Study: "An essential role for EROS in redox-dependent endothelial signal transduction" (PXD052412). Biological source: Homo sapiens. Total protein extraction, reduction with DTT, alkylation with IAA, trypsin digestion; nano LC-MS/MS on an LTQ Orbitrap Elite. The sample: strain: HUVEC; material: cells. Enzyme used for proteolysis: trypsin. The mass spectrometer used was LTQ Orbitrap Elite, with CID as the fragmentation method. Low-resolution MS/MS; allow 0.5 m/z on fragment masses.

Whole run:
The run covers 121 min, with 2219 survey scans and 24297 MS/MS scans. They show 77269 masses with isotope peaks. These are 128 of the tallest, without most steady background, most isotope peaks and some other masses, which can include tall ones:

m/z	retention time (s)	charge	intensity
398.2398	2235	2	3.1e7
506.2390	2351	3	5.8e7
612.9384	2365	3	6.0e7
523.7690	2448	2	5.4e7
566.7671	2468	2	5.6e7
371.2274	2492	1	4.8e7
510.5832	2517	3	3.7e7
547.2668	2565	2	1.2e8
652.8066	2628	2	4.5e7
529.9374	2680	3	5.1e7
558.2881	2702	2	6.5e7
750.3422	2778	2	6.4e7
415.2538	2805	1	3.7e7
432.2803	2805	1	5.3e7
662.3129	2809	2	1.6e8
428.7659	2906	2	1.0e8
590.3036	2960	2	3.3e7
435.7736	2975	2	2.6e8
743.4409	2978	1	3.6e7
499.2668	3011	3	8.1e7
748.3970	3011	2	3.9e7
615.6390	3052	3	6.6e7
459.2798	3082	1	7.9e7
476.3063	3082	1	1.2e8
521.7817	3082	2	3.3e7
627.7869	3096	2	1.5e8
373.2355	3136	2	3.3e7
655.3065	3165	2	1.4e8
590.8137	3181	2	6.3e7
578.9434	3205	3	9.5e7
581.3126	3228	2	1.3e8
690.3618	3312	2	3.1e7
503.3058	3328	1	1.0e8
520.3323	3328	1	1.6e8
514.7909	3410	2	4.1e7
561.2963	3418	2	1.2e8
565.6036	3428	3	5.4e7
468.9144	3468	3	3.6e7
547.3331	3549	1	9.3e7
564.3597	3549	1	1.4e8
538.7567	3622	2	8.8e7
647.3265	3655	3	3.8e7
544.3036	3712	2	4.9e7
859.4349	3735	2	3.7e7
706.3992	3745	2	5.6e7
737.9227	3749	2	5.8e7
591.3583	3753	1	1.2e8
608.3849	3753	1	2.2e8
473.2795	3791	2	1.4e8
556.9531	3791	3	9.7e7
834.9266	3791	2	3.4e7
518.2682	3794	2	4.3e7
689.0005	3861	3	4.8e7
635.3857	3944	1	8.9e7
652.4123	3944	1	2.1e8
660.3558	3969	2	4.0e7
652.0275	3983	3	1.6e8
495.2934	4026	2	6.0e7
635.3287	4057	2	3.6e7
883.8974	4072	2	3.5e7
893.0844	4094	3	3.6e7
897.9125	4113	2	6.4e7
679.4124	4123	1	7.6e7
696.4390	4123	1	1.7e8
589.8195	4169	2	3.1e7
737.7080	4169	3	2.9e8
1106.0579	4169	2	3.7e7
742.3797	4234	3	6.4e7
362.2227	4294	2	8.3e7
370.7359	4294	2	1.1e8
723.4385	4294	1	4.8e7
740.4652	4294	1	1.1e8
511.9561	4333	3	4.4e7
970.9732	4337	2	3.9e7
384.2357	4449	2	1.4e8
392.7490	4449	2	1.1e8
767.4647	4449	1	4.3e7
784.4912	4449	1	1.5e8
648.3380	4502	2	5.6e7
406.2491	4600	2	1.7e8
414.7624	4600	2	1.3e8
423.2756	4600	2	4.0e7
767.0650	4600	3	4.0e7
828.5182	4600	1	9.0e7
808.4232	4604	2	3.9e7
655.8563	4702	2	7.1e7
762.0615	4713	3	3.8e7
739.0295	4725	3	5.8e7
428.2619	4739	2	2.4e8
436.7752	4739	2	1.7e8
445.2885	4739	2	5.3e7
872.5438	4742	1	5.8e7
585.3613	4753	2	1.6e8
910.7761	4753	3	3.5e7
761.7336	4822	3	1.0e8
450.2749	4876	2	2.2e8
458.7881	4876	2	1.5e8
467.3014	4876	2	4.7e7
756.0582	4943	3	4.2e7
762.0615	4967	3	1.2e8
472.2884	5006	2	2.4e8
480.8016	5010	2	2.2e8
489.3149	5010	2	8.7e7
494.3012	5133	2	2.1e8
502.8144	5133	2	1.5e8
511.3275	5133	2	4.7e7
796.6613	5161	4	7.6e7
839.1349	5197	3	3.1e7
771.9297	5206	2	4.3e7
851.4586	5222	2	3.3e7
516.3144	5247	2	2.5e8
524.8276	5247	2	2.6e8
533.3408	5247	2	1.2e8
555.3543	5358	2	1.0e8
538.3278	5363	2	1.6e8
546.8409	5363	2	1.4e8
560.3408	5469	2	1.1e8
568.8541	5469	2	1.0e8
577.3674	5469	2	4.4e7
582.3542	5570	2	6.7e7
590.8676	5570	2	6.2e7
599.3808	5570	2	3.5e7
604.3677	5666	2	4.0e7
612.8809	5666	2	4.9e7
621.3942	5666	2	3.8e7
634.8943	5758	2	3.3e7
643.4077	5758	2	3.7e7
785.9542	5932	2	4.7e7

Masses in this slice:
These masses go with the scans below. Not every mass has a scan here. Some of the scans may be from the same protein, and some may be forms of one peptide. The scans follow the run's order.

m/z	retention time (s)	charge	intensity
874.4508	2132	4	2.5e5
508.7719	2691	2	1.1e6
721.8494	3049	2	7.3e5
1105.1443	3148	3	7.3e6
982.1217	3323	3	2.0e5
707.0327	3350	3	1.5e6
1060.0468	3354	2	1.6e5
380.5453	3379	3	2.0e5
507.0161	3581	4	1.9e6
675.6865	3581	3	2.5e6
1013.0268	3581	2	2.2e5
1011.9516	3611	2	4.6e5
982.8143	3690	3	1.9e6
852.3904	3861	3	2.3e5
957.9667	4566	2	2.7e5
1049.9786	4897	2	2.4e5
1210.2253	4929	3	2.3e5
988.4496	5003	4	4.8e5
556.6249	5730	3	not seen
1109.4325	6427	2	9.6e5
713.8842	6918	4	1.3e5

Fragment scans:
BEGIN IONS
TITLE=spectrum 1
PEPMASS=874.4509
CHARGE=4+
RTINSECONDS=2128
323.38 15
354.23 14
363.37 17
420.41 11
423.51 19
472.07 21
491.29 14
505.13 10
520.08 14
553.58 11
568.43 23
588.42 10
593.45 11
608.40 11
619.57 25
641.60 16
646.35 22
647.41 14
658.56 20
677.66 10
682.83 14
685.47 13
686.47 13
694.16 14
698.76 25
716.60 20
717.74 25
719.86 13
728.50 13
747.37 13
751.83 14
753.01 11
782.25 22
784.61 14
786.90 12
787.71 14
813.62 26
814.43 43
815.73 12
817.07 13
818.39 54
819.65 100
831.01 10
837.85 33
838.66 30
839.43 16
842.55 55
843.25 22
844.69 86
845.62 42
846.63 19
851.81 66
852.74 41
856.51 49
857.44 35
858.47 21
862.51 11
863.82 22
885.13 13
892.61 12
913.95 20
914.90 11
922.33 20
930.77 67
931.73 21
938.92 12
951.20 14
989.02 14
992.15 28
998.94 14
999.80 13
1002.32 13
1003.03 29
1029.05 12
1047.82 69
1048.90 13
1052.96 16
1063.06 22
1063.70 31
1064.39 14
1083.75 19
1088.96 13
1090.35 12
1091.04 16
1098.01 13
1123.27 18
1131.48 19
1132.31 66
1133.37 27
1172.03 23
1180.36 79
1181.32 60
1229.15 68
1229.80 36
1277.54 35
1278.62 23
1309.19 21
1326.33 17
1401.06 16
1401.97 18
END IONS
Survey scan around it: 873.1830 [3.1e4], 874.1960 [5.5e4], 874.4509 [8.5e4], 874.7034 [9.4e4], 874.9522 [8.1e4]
Assignment: KPPPAPQQPPPPPAPHPQQ(deam)HPQQHPQNQAHGK
Posterior probability: 15%
Close rivals: KPPPAPQQPPPPPAPHPQQHPQQHPQNQAHGK selected as M+1 - 15%; KPPPAPQQPPPPPAPHPQQHPQQHPQN(deam)QAHGK - 15%; KPPPAPQQPPPPPAPHPQQHPQ(deam)QHPQNQAHGK - 10%
Protein: Cytoskeleton-associated protein 4 (CKAP4, Q07065), if the peptide is right
Peak assignments for the first candidate: b_8 = 844.69, y_21^2+ = 1180.36, y_18^2+ = 1047.82, y_22^2+ = 1229.15, b_18^2+ or y_16^2+ = 930.77, y_20^2+ = 1132.31, b_16^2+ or y_14^2+ = 818.39, b_8 M+1 = 845.62, y_23^2+ = 1277.54, b_20^2+ = 1063.70, b_11^2+ = 568.43, y_7 = 782.25, y_19^2+ = 1083.75, y_24^2+ = 1326.33, b_10^2+ = 520.08, b_5 = 491.29, b_4 = 420.41, b_6 = 588.42

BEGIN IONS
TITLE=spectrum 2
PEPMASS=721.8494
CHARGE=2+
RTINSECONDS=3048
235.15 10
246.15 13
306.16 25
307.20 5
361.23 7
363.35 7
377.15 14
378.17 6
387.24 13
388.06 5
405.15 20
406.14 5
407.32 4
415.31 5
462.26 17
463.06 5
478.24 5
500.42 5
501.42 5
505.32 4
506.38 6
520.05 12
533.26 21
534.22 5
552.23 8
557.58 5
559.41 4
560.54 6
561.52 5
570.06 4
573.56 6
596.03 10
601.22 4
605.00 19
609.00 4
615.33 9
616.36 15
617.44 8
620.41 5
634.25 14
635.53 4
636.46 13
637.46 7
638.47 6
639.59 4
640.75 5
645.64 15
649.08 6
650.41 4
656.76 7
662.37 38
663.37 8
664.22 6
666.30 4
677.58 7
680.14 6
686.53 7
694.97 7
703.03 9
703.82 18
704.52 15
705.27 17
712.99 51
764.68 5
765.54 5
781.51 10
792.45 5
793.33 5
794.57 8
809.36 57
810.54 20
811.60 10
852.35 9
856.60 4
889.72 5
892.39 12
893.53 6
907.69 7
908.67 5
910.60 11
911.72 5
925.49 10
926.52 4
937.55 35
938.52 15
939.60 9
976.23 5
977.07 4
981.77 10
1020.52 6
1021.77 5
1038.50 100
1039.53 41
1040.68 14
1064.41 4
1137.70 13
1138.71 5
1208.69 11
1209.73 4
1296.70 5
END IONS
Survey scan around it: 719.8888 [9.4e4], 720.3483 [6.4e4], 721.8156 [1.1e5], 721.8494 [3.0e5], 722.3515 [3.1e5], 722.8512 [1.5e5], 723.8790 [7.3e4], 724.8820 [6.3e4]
Assignment: YAAVTQFEATDAR
Posterior probability: 99%
Protein: Puromycin-sensitive aminopeptidase (NPEPPS, P55786) (or a close relative)
Peak assignments: y_9 = 1038.50, y_7 = 809.36, precursor-18^2+ = 712.99, y_9 M+1 = 1039.53, y_6 = 662.37, y_8 = 937.55, b_3 = 306.16, y_5 = 533.26, y_7 M+1 = 810.54, b_4 = 405.15, y_11^2+ = 605.00, y_4 = 462.26, y_8 M+1 = 938.52, b_6-18 = 616.36, a_4 = 377.15, b_6 = 634.25, y_2 = 246.15, b_4-18 = 387.24, y_10 = 1137.70, b_8-18 = 892.39, y_9^2+ = 520.05, y_11 = 1208.69, b_2 = 235.15, b_7 = 781.51, y_6 M+1 = 663.37, y_3 = 361.23, y_9-18 = 1020.52, b_5 = 506.38, y_10 M+1 = 1138.71, y_7-17 = 792.45, b_4 M+1 = 406.14, y_5 M+1 = 534.22, a_5 = 478.24, y_11 M+1 = 1209.73

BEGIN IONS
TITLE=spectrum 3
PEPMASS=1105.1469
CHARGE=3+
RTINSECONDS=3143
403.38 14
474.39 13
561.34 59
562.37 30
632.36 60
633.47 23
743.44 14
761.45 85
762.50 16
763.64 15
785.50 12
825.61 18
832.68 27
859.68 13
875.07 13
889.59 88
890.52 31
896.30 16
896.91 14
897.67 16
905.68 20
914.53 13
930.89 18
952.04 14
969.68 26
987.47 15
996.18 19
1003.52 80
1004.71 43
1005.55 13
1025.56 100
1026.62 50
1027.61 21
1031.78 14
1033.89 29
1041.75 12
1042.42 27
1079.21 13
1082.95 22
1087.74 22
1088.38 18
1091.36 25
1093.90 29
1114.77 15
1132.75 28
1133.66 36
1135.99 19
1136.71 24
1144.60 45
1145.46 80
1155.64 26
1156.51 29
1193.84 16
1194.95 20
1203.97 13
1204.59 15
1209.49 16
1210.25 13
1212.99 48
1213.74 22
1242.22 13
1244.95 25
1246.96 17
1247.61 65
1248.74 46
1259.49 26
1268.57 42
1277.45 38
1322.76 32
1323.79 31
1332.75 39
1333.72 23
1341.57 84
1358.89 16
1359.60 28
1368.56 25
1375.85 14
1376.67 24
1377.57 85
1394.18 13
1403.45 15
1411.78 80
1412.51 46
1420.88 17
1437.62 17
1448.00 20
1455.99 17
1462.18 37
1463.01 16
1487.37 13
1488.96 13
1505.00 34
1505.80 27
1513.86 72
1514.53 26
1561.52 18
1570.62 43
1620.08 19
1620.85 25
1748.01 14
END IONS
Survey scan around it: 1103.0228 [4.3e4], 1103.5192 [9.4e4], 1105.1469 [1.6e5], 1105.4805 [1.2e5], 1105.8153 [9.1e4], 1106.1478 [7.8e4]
Assignment: TAMSTPHVAEPAEN(deam)EQDEQDENGAEASADLR
Posterior probability: 40%
Close rivals: TAMSTPHVAEPAENEQDEQDEN(deam)GAEASADLR - 25%; TAMSTPHVAEPAENEQ(deam)DEQDENGAEASADLR - 10%; TAMSTPHVAEPAENEQDEQ(deam)DENGAEASADLR - 10%
Same sequence; the site is what is uncertain.
Protein: Moesin (MSN, P26038)
Peak assignments for the first candidate: b_10 = 1025.56, y_9 = 889.59, y_7 = 761.45, b_25^2+ = 1341.57, y_10 = 1003.52, y_21^2+ = 1145.46, y_26^2+ = 1411.78, b_29^2+ = 1513.86, y_12 = 1247.61, y_6 = 632.36, y_5 = 561.34, b_10 M+1 = 1026.62, b_22^2+ = 1212.99, y_12 M+1 = 1248.74, y_10 M+1 = 1004.71, b_30^2+ = 1570.62, b_25-18^2+ = 1332.75, b_24^2+ = 1277.45, y_27^2+ = 1462.18, b_13 = 1322.76, y_9 M+1 = 890.52, b_13 M+1 = 1323.79, b_19^2+ = 1033.89, y_23^2+ = 1244.95, y_6 M+1 = 633.47, b_17^2+ = 905.68, b_14 = 1437.62, b_27^2+ = 1420.88, y_22^2+ = 1209.49, y_7 M+1 = 762.50, y_7-18 = 743.44, y_3 = 403.38, y_4 = 474.39

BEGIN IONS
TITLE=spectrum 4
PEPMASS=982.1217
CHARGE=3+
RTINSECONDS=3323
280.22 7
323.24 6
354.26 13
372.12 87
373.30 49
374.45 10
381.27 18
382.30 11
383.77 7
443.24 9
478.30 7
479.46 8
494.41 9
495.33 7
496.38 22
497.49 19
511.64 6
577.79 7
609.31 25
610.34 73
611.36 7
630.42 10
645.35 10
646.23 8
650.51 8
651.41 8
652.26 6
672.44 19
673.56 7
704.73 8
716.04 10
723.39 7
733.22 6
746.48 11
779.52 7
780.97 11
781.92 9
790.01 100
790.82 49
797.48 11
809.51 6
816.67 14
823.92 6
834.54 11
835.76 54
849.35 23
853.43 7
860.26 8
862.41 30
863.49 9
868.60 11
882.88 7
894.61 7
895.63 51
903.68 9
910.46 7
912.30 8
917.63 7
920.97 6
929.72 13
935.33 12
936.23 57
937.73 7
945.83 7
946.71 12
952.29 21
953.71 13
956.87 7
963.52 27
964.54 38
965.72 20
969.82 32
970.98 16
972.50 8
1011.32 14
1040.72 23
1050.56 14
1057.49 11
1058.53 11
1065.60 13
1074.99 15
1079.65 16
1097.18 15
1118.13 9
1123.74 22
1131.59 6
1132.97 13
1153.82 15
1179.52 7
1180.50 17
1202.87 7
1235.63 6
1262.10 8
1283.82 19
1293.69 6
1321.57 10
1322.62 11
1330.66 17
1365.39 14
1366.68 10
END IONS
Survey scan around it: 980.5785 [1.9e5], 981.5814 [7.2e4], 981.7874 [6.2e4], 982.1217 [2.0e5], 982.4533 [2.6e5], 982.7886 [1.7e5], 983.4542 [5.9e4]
Assignment: SGASGPENFQVGSM(ox)PPAQQQITSGQMHR selected as M+1
Posterior probability: 40%
Close rivals: SGASGPEN(deam)FQVGSM(ox)PPAQQQITSGQMHR - 10%; SGASGPENFQ(deam)VGSM(ox)PPAQQQITSGQMHR - 5%
Protein: Talin-1 (TLN1, Q9Y490), if the peptide is right
Peak assignments for the first candidate: y_14^2+ = 790.01, y_5-18 = 610.34, y_23^3+ = 862.41, y_9 = 1057.49, y_24^2+ = 1321.57, y_12-18 = 1366.68, y_3 = 443.24, y_21^2+ = 1179.52, b_12 = 1131.59

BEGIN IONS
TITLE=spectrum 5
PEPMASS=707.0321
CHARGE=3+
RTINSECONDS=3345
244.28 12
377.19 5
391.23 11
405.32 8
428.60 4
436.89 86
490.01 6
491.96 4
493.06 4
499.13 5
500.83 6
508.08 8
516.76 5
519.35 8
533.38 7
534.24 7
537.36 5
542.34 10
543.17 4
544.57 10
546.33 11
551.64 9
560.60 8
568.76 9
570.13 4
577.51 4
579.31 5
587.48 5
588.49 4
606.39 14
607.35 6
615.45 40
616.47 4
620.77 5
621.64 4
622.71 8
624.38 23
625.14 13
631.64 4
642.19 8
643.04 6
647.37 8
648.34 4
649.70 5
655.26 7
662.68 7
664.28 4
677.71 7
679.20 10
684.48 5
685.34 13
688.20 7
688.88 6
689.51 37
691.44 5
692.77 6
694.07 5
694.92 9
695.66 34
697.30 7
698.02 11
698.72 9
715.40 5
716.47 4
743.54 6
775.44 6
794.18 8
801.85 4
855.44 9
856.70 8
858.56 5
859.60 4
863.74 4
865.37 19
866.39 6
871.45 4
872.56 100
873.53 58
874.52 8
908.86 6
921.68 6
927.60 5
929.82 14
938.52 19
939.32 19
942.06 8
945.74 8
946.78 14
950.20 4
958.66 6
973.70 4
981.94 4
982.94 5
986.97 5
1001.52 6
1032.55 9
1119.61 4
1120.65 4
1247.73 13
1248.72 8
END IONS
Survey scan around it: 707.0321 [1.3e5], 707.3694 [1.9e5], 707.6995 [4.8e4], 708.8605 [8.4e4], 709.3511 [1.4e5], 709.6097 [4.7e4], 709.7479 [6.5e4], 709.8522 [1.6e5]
Assignment: GVFTKPIDSSSQPQQQFPK
Posterior probability: 99%
Protein: Zinc finger protein 185 (ZNF185, O15231)
Peak assignments: y_7 = 872.56, y_7^2+ = 436.89, y_7 M+1 = 873.53, b_12-18^2+ = 615.45, b_12^2+ = 624.38, b_16^2+ = 865.37, b_17^2+ = 938.52, y_16^3+ = 606.39, b_17-18^2+ = 929.82, b_12 = 1247.73, y_2 = 244.28, y_3 = 391.23, y_9^2+ = 544.57, b_11-18^2+ = 551.64, y_7-17 = 855.44, b_10 = 1032.55, b_9 = 945.74, y_5 = 647.37, b_11^2+ = 560.60, b_10-18^2+ = 508.08, y_14^2+ = 794.18, b_12 M+1 = 1248.72, b_4 = 405.32, y_4 = 519.35, b_5 = 533.38, b_7 = 743.54, y_6 = 775.44, b_8 = 858.56, y_5 M+1 = 648.34, b_11 = 1119.61

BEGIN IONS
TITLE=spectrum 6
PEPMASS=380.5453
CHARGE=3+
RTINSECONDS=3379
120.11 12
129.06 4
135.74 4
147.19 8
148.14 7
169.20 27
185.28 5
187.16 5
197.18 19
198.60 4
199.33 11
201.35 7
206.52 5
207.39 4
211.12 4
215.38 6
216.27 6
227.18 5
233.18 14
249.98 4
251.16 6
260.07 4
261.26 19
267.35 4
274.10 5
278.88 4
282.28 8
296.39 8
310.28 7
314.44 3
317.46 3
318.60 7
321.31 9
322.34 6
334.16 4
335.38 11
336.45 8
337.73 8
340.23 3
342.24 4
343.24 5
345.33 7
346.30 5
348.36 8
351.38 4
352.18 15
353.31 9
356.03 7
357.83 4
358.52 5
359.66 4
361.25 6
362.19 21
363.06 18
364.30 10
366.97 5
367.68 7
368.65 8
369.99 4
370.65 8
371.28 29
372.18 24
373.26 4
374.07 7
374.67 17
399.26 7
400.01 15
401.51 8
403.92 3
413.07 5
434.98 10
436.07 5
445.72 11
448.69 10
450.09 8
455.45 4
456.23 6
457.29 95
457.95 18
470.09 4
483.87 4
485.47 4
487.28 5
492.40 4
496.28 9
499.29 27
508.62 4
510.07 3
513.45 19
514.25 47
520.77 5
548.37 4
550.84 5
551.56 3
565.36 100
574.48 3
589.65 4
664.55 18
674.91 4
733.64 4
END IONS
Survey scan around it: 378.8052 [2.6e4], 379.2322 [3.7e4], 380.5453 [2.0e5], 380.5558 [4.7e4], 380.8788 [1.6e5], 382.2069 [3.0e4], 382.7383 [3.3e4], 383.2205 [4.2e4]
Assignment: LNLGTVGFYR
Posterior probability: 45%
Close rivals: IIHNWDLTK - 5%
More than one sequence is compatible with the scan.
Protein: Puromycin-sensitive aminopeptidase (NPEPPS, P55786), if the peptide is right
Peak assignments for the first candidate: y_9^2+ = 514.25, b_5 = 499.29, precursor-18^3+ = 374.67, imm. F = 120.11, y_5^2+ = 321.31

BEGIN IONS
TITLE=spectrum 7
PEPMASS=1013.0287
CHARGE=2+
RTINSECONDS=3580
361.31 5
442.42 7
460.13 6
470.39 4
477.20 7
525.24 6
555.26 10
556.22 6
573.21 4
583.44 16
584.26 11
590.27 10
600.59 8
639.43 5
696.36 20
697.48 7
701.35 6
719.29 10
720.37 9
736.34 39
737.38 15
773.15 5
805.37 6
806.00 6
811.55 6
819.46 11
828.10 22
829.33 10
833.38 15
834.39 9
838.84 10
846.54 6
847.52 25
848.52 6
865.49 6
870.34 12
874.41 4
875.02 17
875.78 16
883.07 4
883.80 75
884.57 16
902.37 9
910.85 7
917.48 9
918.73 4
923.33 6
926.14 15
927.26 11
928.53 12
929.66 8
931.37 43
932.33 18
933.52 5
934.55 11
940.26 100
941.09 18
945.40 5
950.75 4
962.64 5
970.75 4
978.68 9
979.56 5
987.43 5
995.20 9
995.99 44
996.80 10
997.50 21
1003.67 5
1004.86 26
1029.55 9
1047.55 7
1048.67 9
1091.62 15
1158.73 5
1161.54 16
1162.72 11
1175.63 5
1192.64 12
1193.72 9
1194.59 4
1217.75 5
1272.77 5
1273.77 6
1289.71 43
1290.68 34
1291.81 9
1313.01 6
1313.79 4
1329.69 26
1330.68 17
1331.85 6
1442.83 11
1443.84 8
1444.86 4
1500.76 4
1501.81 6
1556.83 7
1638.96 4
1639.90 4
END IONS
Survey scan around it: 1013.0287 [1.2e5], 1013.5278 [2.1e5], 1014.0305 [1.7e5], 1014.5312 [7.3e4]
Assignment: GFQHLLHTLNQPNHQLQ
Posterior probability: 99%
Protein: Alpha-1-antiproteinase (SERPINA1, P34955, Bos taurus), a common contaminant
Peak assignments: b_16^2+ = 940.26, b_15^2+ = 883.80, b_11 = 1289.71, y_6 = 736.34, b_11 M+1 = 1290.68, y_11 = 1329.69, b_6 = 696.36, y_11 M+1 = 1330.68, b_5 = 583.44, b_10 = 1161.54, y_9 = 1091.62, b_7 = 833.38, y_6 M+1 = 737.38, y_10 = 1192.64, b_14^2+ = 819.46, b_10 M+1 = 1162.72, b_8 = 934.55, y_12 = 1442.83, a_5 = 555.26, y_6-17 = 719.29, b_7 M+1 = 834.39, b_8-17 = 917.48, b_9-18 = 1029.55, y_10 M+1 = 1193.72, y_12 M+1 = 1443.84, b_6 M+1 = 697.48, b_9 = 1047.55, y_4 = 525.24, a_7 = 805.37, b_11-17 = 1272.77, y_5 = 639.43, y_10-17 = 1175.63, b_13 = 1500.76

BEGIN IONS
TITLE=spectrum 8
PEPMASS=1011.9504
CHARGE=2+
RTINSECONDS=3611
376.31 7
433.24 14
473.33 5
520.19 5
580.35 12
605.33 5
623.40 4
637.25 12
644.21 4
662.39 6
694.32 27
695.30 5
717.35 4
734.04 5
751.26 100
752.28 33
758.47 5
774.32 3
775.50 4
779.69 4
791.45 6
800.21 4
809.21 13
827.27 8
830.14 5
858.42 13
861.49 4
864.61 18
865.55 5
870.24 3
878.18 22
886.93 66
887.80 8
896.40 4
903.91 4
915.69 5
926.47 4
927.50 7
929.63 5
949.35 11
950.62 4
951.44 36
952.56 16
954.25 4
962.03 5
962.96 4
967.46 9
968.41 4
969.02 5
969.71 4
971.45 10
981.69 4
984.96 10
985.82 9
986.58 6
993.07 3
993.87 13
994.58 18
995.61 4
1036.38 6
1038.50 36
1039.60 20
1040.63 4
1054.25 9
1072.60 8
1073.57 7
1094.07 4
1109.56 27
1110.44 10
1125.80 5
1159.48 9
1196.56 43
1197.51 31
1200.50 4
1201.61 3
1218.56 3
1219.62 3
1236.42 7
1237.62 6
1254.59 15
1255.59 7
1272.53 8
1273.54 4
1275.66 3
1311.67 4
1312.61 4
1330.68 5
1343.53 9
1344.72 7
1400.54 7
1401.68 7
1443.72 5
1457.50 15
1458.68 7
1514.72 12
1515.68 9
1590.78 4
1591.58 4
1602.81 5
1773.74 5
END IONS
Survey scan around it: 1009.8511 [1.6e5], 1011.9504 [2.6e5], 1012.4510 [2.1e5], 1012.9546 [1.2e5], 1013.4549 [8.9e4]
Assignment: MEDPAAPGTGGPPANGNGNGGGK
Posterior probability: 65%
Protein: Striatin-interacting protein 2 (STRIP2, Q9ULQ0), if the peptide is right
Peak assignments: b_8-18 = 751.26, b_8-18 M+1 = 752.28, b_7-18 = 694.32, y_15 = 1254.59, y_15 M+1 = 1255.59, b_10 = 927.50, b_3 = 376.31, b_7-18 M+1 = 695.30, b_4 = 473.33, y_16 M+1 = 1312.61, y_16 = 1311.67, b_18 = 1591.58, y_9 = 774.32, b_9 = 870.24

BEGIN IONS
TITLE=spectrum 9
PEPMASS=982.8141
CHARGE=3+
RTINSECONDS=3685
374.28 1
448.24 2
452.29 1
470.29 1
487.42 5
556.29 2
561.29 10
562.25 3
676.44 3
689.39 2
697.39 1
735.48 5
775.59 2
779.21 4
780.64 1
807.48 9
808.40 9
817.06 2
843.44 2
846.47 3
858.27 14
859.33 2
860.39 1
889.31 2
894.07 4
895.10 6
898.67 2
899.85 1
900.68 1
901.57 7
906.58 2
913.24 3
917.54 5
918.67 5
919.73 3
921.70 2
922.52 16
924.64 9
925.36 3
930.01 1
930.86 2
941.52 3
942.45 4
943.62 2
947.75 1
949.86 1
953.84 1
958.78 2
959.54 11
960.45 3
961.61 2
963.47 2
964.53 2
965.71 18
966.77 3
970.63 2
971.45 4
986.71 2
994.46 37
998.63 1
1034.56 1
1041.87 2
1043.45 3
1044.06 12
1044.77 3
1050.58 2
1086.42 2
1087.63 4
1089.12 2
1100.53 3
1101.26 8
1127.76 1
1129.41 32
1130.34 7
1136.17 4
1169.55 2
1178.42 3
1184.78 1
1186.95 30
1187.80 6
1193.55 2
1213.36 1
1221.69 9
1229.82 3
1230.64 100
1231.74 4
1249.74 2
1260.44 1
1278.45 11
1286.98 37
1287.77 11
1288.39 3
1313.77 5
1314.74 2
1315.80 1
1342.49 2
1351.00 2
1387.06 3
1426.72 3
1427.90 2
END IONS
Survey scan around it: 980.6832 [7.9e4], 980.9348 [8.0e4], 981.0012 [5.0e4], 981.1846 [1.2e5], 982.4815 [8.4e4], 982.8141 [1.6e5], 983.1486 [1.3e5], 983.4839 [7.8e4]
Assignment: no confident match

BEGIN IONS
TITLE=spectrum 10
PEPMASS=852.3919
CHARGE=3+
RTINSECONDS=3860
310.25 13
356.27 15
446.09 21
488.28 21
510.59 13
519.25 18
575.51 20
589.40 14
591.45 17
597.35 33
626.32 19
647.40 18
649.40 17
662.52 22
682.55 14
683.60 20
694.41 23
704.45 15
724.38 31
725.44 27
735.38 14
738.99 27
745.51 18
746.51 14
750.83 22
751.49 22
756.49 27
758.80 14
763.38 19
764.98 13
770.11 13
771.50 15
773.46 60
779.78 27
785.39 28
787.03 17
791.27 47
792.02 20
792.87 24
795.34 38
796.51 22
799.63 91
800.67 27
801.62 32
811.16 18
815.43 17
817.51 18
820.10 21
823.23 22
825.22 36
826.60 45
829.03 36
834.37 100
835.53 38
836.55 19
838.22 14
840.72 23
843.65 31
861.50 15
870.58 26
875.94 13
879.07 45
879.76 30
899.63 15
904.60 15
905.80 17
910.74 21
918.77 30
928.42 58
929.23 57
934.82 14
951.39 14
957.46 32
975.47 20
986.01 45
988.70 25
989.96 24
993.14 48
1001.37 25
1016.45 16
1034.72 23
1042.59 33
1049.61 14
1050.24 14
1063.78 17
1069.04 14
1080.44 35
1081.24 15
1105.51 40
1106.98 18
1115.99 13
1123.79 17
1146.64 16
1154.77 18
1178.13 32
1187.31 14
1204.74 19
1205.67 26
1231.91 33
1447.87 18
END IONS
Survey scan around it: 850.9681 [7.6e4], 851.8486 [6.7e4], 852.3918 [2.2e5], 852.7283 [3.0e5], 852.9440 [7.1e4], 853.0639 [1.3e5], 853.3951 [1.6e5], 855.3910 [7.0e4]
Assignment: DSPASLEVASSQSSENLEEDAVYK
Posterior probability: 90%
Protein: Caspase-4 (CASP4, P49662)
Peak assignments: y_14^2+ or b_8 = 799.63, y_17^2+ = 928.42, y_18^2+ = 993.14, y_16^2+ = 879.07, b_16^2+ = 795.34, y_9 = 1080.44, b_10 = 957.46, y_15^2+ = 843.65, y_6 = 724.38, y_13^2+ = 756.49, b_22^2+ = 1123.79, y_9 M+1 = 1081.24, y_19^2+ = 1049.61, y_2 = 310.25

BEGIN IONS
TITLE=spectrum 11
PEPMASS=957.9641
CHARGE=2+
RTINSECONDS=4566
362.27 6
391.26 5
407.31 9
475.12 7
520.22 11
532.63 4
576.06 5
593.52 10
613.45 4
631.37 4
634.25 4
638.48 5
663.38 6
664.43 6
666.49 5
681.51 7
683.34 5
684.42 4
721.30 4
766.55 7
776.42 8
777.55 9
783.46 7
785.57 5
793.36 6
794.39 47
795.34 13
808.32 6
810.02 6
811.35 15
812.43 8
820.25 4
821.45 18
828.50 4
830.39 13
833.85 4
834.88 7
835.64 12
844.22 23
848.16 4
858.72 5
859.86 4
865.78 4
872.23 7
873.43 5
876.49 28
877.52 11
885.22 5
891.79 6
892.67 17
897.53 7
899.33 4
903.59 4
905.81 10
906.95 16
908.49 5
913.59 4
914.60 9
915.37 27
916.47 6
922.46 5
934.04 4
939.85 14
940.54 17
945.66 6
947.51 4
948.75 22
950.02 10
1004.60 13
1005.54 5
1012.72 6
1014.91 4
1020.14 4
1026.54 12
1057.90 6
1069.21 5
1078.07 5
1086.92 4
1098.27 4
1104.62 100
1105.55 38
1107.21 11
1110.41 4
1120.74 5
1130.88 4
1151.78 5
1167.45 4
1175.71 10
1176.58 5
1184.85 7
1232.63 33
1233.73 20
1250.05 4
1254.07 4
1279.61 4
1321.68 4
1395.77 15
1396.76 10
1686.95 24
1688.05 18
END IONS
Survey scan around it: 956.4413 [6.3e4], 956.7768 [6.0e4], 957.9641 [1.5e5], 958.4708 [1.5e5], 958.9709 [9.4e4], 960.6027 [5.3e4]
Assignment: YLNEYGAPDAGGLEHVPL
Posterior probability: 99%
Protein: N-acetylglucosamine-6-sulfatase (GNS, P15586)
Peak assignments: y_11 = 1104.62, b_7-17 or b_15^2+ = 794.39, y_11 M+1 = 1105.55, y_13 = 1232.63, y_17^2+ = 876.49, precursor-18^2+ = 948.75, y_13 M+1 = 1233.73, y_8 = 821.45, b_17^2+ or y_9 = 892.67, b_7 = 811.35, y_14 = 1395.77, b_4 = 520.22, y_14 M+1 = 1396.76, y_12 = 1175.71, b_7 M+1 = 812.43, a_7 = 783.46, b_7-18 = 793.36, b_8 = 908.49, b_3 = 391.26, b_5 = 683.34, y_12 M+1 = 1176.58, b_13 = 1321.68

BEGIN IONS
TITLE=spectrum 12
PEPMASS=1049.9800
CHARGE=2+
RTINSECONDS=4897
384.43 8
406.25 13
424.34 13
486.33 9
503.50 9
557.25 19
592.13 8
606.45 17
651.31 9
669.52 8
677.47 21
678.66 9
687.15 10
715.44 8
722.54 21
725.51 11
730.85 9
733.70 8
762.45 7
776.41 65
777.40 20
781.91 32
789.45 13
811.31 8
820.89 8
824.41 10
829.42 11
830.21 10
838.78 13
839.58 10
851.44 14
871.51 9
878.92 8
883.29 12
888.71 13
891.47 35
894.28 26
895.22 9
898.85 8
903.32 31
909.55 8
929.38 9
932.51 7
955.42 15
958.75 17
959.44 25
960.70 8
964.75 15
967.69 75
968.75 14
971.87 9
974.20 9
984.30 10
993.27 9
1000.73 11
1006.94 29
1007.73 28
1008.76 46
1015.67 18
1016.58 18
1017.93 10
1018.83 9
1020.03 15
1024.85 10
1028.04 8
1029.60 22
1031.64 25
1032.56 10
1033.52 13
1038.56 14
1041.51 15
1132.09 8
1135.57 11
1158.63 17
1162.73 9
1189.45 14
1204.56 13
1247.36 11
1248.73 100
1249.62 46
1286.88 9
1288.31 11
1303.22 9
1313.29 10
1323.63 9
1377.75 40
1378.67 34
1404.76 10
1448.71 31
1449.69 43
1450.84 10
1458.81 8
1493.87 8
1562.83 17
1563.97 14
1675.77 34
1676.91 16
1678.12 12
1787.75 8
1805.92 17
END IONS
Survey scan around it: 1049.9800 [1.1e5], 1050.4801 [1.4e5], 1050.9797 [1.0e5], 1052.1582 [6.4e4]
Assignment: KADYQAVDDEIEANLEEF
Posterior probability: 99%
Protein: Calpain-2 catalytic subunit (CAPN2, P17655)
Peak assignments: b_11 = 1248.73, b_17^2+ = 967.69, b_7 = 776.41, b_11 M+1 = 1249.62, b_12 = 1377.75, b_8 = 891.47, b_12 M+1 = 1378.67, b_15 = 1675.77, b_14^2+ = 781.91, b_16^2+ = 903.32, b_13 = 1448.71, y_6 = 722.54, b_6 = 677.47, b_7 M+1 = 777.40, b_5 = 606.45, b_14 = 1562.83, b_15 M+1 = 1676.91, y_8 = 964.75, b_14 M+1 = 1563.97, y_7 = 851.44, y_3-18 = 406.25, y_3 = 424.34, b_10 = 1135.57, y_12-18 = 1404.76, y_11 = 1323.63, y_5 = 651.31, b_6 M+1 = 678.66, y_13 = 1493.87, b_16-17 = 1787.75

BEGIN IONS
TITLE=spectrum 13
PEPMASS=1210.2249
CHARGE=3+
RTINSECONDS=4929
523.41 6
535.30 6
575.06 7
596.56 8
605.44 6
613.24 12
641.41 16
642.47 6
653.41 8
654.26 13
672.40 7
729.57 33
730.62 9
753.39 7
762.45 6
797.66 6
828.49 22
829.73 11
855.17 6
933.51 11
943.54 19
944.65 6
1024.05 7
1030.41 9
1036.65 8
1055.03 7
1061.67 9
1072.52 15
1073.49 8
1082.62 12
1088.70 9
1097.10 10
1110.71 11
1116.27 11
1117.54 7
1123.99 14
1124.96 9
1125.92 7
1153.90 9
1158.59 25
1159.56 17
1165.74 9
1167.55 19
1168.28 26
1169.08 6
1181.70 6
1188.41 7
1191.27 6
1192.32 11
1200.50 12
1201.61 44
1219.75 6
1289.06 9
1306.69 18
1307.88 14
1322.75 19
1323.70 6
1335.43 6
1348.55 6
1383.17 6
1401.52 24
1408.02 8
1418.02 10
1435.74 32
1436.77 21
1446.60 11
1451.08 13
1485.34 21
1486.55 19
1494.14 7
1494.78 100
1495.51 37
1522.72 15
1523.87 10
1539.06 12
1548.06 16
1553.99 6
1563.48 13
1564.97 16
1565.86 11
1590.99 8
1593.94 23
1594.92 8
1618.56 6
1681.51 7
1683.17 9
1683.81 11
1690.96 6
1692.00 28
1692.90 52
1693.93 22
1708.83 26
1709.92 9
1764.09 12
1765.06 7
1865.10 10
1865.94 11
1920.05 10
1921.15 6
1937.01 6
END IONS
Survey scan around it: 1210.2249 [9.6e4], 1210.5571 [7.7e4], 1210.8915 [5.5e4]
Assignment: FLNEHPGGEEVLLEQAGVDASESFEDVGHSSDAR selected as M+1
Posterior probability: 80%
Protein: Cytochrome b5 type B (CYB5B, O43169), if the peptide is right
Peak assignments: b_15 = 1692.90, y_11-18 or y_23-17^2+ = 1201.61, y_7 = 729.57, y_13 = 1435.74, b_32^2+ = 1692.00, y_16 = 1708.83, y_15 = 1593.94, y_8 = 828.49, b_15 M+1 = 1693.93, y_13 M+1 = 1436.77, y_29-18^2+ = 1485.34, y_9 = 943.54, b_12 = 1322.75, y_12 = 1306.69, b_14 = 1564.97, b_5 = 641.41, y_10 = 1072.52, y_14 = 1522.72, y_12 M+1 = 1307.88, b_16 = 1764.09, a_10 = 1082.62, b_14 M+1 = 1565.86, b_10 = 1110.71, y_14 M+1 = 1523.87, b_18 = 1920.05, y_21^2+ or b_21^2+ = 1097.10, y_16 M+1 = 1709.92, y_22^2+ = 1153.90, y_7 M+1 = 730.62, y_10 M+1 = 1073.49, y_15 M+1 = 1594.92, b_30^2+ = 1590.99, y_6 = 672.40, b_16 M+1 = 1765.06, y_30-18^2+ = 1553.99, y_5 = 535.30, y_15^2+ = 797.66, b_11^2+ = 605.44, a_11 = 1181.70, b_18 M+1 = 1921.15, y_16^2+ = 855.17, b_12 M+1 = 1323.70, y_11 = 1219.75, b_5 M+1 = 642.47, y_9 M+1 = 944.65

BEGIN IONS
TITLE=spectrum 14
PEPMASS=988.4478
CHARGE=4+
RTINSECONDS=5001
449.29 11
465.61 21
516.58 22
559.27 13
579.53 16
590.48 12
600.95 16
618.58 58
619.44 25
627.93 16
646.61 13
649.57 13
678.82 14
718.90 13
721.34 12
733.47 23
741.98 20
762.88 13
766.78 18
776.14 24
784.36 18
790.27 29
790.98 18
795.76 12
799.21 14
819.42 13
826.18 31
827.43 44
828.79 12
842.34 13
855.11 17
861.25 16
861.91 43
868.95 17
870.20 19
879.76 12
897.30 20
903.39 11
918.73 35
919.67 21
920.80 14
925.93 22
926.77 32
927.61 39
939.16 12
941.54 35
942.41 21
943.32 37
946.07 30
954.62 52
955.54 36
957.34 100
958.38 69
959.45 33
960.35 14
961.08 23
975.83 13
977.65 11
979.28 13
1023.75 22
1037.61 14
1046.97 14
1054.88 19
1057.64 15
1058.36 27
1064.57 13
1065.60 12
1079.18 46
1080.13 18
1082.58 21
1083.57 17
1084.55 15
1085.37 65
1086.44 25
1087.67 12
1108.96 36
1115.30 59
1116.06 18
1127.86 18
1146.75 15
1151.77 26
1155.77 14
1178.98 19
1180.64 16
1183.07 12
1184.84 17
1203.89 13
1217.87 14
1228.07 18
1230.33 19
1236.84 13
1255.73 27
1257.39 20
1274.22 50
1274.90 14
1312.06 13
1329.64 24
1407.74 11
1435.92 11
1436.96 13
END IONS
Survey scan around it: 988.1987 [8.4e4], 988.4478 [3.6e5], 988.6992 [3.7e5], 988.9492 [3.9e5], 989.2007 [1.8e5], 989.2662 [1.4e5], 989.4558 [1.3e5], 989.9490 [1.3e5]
Assignment: GSMYMQQQQPLLSTQDFNMAADIDPQNADVYHHR selected as M+1
Posterior probability: 30%
Close rivals: GSMYMQQQQPLLSTQDFNMAADIDPQN(deam)ADVYHHR - 15%; GSMYMQ(deam)QQQPLLSTQDFNMAADIDPQNADVYHHR - 10%; GSMYMQQ(deam)QQPLLSTQDFNMAADIDPQNADVYHHR - 10%
Protein: Mitochondrial import receptor subunit TOM70 (TOMM70, O94826), if the peptide is right
Peak assignments for the first candidate: y_19^2+ or b_19^2+ = 1115.30, y_16^2+ = 926.77, y_6 or b_7 = 826.18, y_23^2+ = 1329.64, y_7 = 897.30, y_20^2+ = 1178.98, y_18^2+ = 1057.64, y_3 or y_7^2+ = 449.29

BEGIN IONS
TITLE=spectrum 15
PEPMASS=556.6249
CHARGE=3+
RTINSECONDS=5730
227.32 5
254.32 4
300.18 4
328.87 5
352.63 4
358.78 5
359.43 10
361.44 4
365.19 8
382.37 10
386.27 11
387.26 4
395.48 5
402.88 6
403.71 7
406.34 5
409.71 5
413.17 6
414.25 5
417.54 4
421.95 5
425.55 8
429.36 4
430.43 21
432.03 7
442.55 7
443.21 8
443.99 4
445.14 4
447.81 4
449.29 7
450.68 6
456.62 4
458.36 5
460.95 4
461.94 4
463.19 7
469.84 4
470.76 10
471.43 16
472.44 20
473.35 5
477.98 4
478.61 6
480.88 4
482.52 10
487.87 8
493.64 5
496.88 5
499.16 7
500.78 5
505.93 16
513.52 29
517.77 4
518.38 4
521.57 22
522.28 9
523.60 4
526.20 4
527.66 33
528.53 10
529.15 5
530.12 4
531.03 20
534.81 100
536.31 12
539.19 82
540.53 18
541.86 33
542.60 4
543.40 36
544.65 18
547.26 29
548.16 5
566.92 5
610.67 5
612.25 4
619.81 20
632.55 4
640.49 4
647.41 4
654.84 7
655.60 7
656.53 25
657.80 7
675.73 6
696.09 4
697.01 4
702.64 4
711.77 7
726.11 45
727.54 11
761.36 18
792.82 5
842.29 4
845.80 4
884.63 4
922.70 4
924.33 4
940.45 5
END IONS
Assignment: SETSGSFEDALLAIVK selected as M+1
Posterior probability: 90%
Protein: Annexin A4 (ANXA4, P09525)
Peak assignments: y_14^2+ = 726.11, y_5 = 543.40, y_6 = 656.53, y_4 = 430.43, b_15^2+ = 761.36, y_7 = 727.54, b_9^2+ = 470.76, y_3 = 359.43, b_9 = 940.45, b_3-18 = 300.18

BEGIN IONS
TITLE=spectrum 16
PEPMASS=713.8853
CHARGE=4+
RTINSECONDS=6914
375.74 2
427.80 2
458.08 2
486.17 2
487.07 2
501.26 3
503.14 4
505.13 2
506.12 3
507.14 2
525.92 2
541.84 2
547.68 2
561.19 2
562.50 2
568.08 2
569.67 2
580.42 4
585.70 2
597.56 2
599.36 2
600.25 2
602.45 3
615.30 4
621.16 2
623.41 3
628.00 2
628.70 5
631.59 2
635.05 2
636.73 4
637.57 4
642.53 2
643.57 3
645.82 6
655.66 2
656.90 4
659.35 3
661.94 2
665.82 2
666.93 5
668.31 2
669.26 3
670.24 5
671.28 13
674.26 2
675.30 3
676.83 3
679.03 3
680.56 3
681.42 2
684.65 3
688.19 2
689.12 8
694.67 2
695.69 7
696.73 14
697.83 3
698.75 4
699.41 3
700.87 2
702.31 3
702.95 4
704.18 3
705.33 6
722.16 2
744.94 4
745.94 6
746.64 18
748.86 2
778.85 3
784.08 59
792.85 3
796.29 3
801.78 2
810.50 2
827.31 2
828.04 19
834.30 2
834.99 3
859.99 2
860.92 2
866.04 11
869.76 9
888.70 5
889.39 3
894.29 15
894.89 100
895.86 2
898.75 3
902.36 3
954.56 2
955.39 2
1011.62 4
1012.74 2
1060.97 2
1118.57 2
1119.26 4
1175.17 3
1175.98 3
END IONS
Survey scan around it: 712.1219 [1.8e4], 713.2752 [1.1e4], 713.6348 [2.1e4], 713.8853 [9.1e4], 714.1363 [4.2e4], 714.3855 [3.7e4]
Assignment: GISNMLDVNGLFTLSHITQLVLSHNK selected as M+1
Posterior probability: 85%
Protein: Ras suppressor protein 1 (RSU1, Q15404)
Peak assignments: y_24^3+ = 894.89, y_21^3+ = 784.08, y_15^2+ = 869.76, b_5 = 503.14

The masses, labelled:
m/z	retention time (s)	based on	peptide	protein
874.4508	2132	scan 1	KPPPAPQQPPPPPAPHPQQ(deam)HPQQHPQNQAHGK (only a guess)	CKAP4, if the peptide is right
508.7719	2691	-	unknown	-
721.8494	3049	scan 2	YAAVTQFEATDAR	NPEPPS (or a close relative)
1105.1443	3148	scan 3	TAMSTPHVAEPAEN(deam)EQDEQDENGAEASADLR (site uncertain)	MSN
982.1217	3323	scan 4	SGASGPENFQVGSM(ox)PPAQQQITSGQMHR selected as M+1 (only a guess)	TLN1, if the peptide is right
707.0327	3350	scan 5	GVFTKPIDSSSQPQQQFPK	ZNF185
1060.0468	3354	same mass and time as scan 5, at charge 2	GVFTKPIDSSSQPQQQFPK	ZNF185
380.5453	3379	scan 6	LNLGTVGFYR (only a guess)	NPEPPS, if the peptide is right
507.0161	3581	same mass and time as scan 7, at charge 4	GFQHLLHTLNQPNHQLQ	SERPINA1 of Bos taurus, a contaminant
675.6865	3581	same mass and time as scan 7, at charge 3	GFQHLLHTLNQPNHQLQ	SERPINA1 of Bos taurus, a contaminant
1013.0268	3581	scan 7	GFQHLLHTLNQPNHQLQ	SERPINA1 of Bos taurus, a contaminant
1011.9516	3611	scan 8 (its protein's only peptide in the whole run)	MEDPAAPGTGGPPANGNGNGGGK (uncertain)	STRIP2, if the peptide is right (rests on one peptide)
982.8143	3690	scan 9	unknown	-
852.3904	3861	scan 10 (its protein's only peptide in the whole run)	DSPASLEVASSQSSENLEEDAVYK	CASP4 (rests on one peptide)
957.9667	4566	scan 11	YLNEYGAPDAGGLEHVPL	GNS
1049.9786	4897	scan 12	KADYQAVDDEIEANLEEF	CAPN2
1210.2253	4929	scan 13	FLNEHPGGEEVLLEQAGVDASESFEDVGHSSDAR selected as M+1 (uncertain)	CYB5B, if the peptide is right
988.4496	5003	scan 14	GSMYMQQQQPLLSTQDFNMAADIDPQNADVYHHR selected as M+1 (only a guess)	TOMM70, if the peptide is right
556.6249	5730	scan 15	SETSGSFEDALLAIVK selected as M+1	ANXA4
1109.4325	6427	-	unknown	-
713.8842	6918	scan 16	GISNMLDVNGLFTLSHITQLVLSHNK selected as M+1	RSU1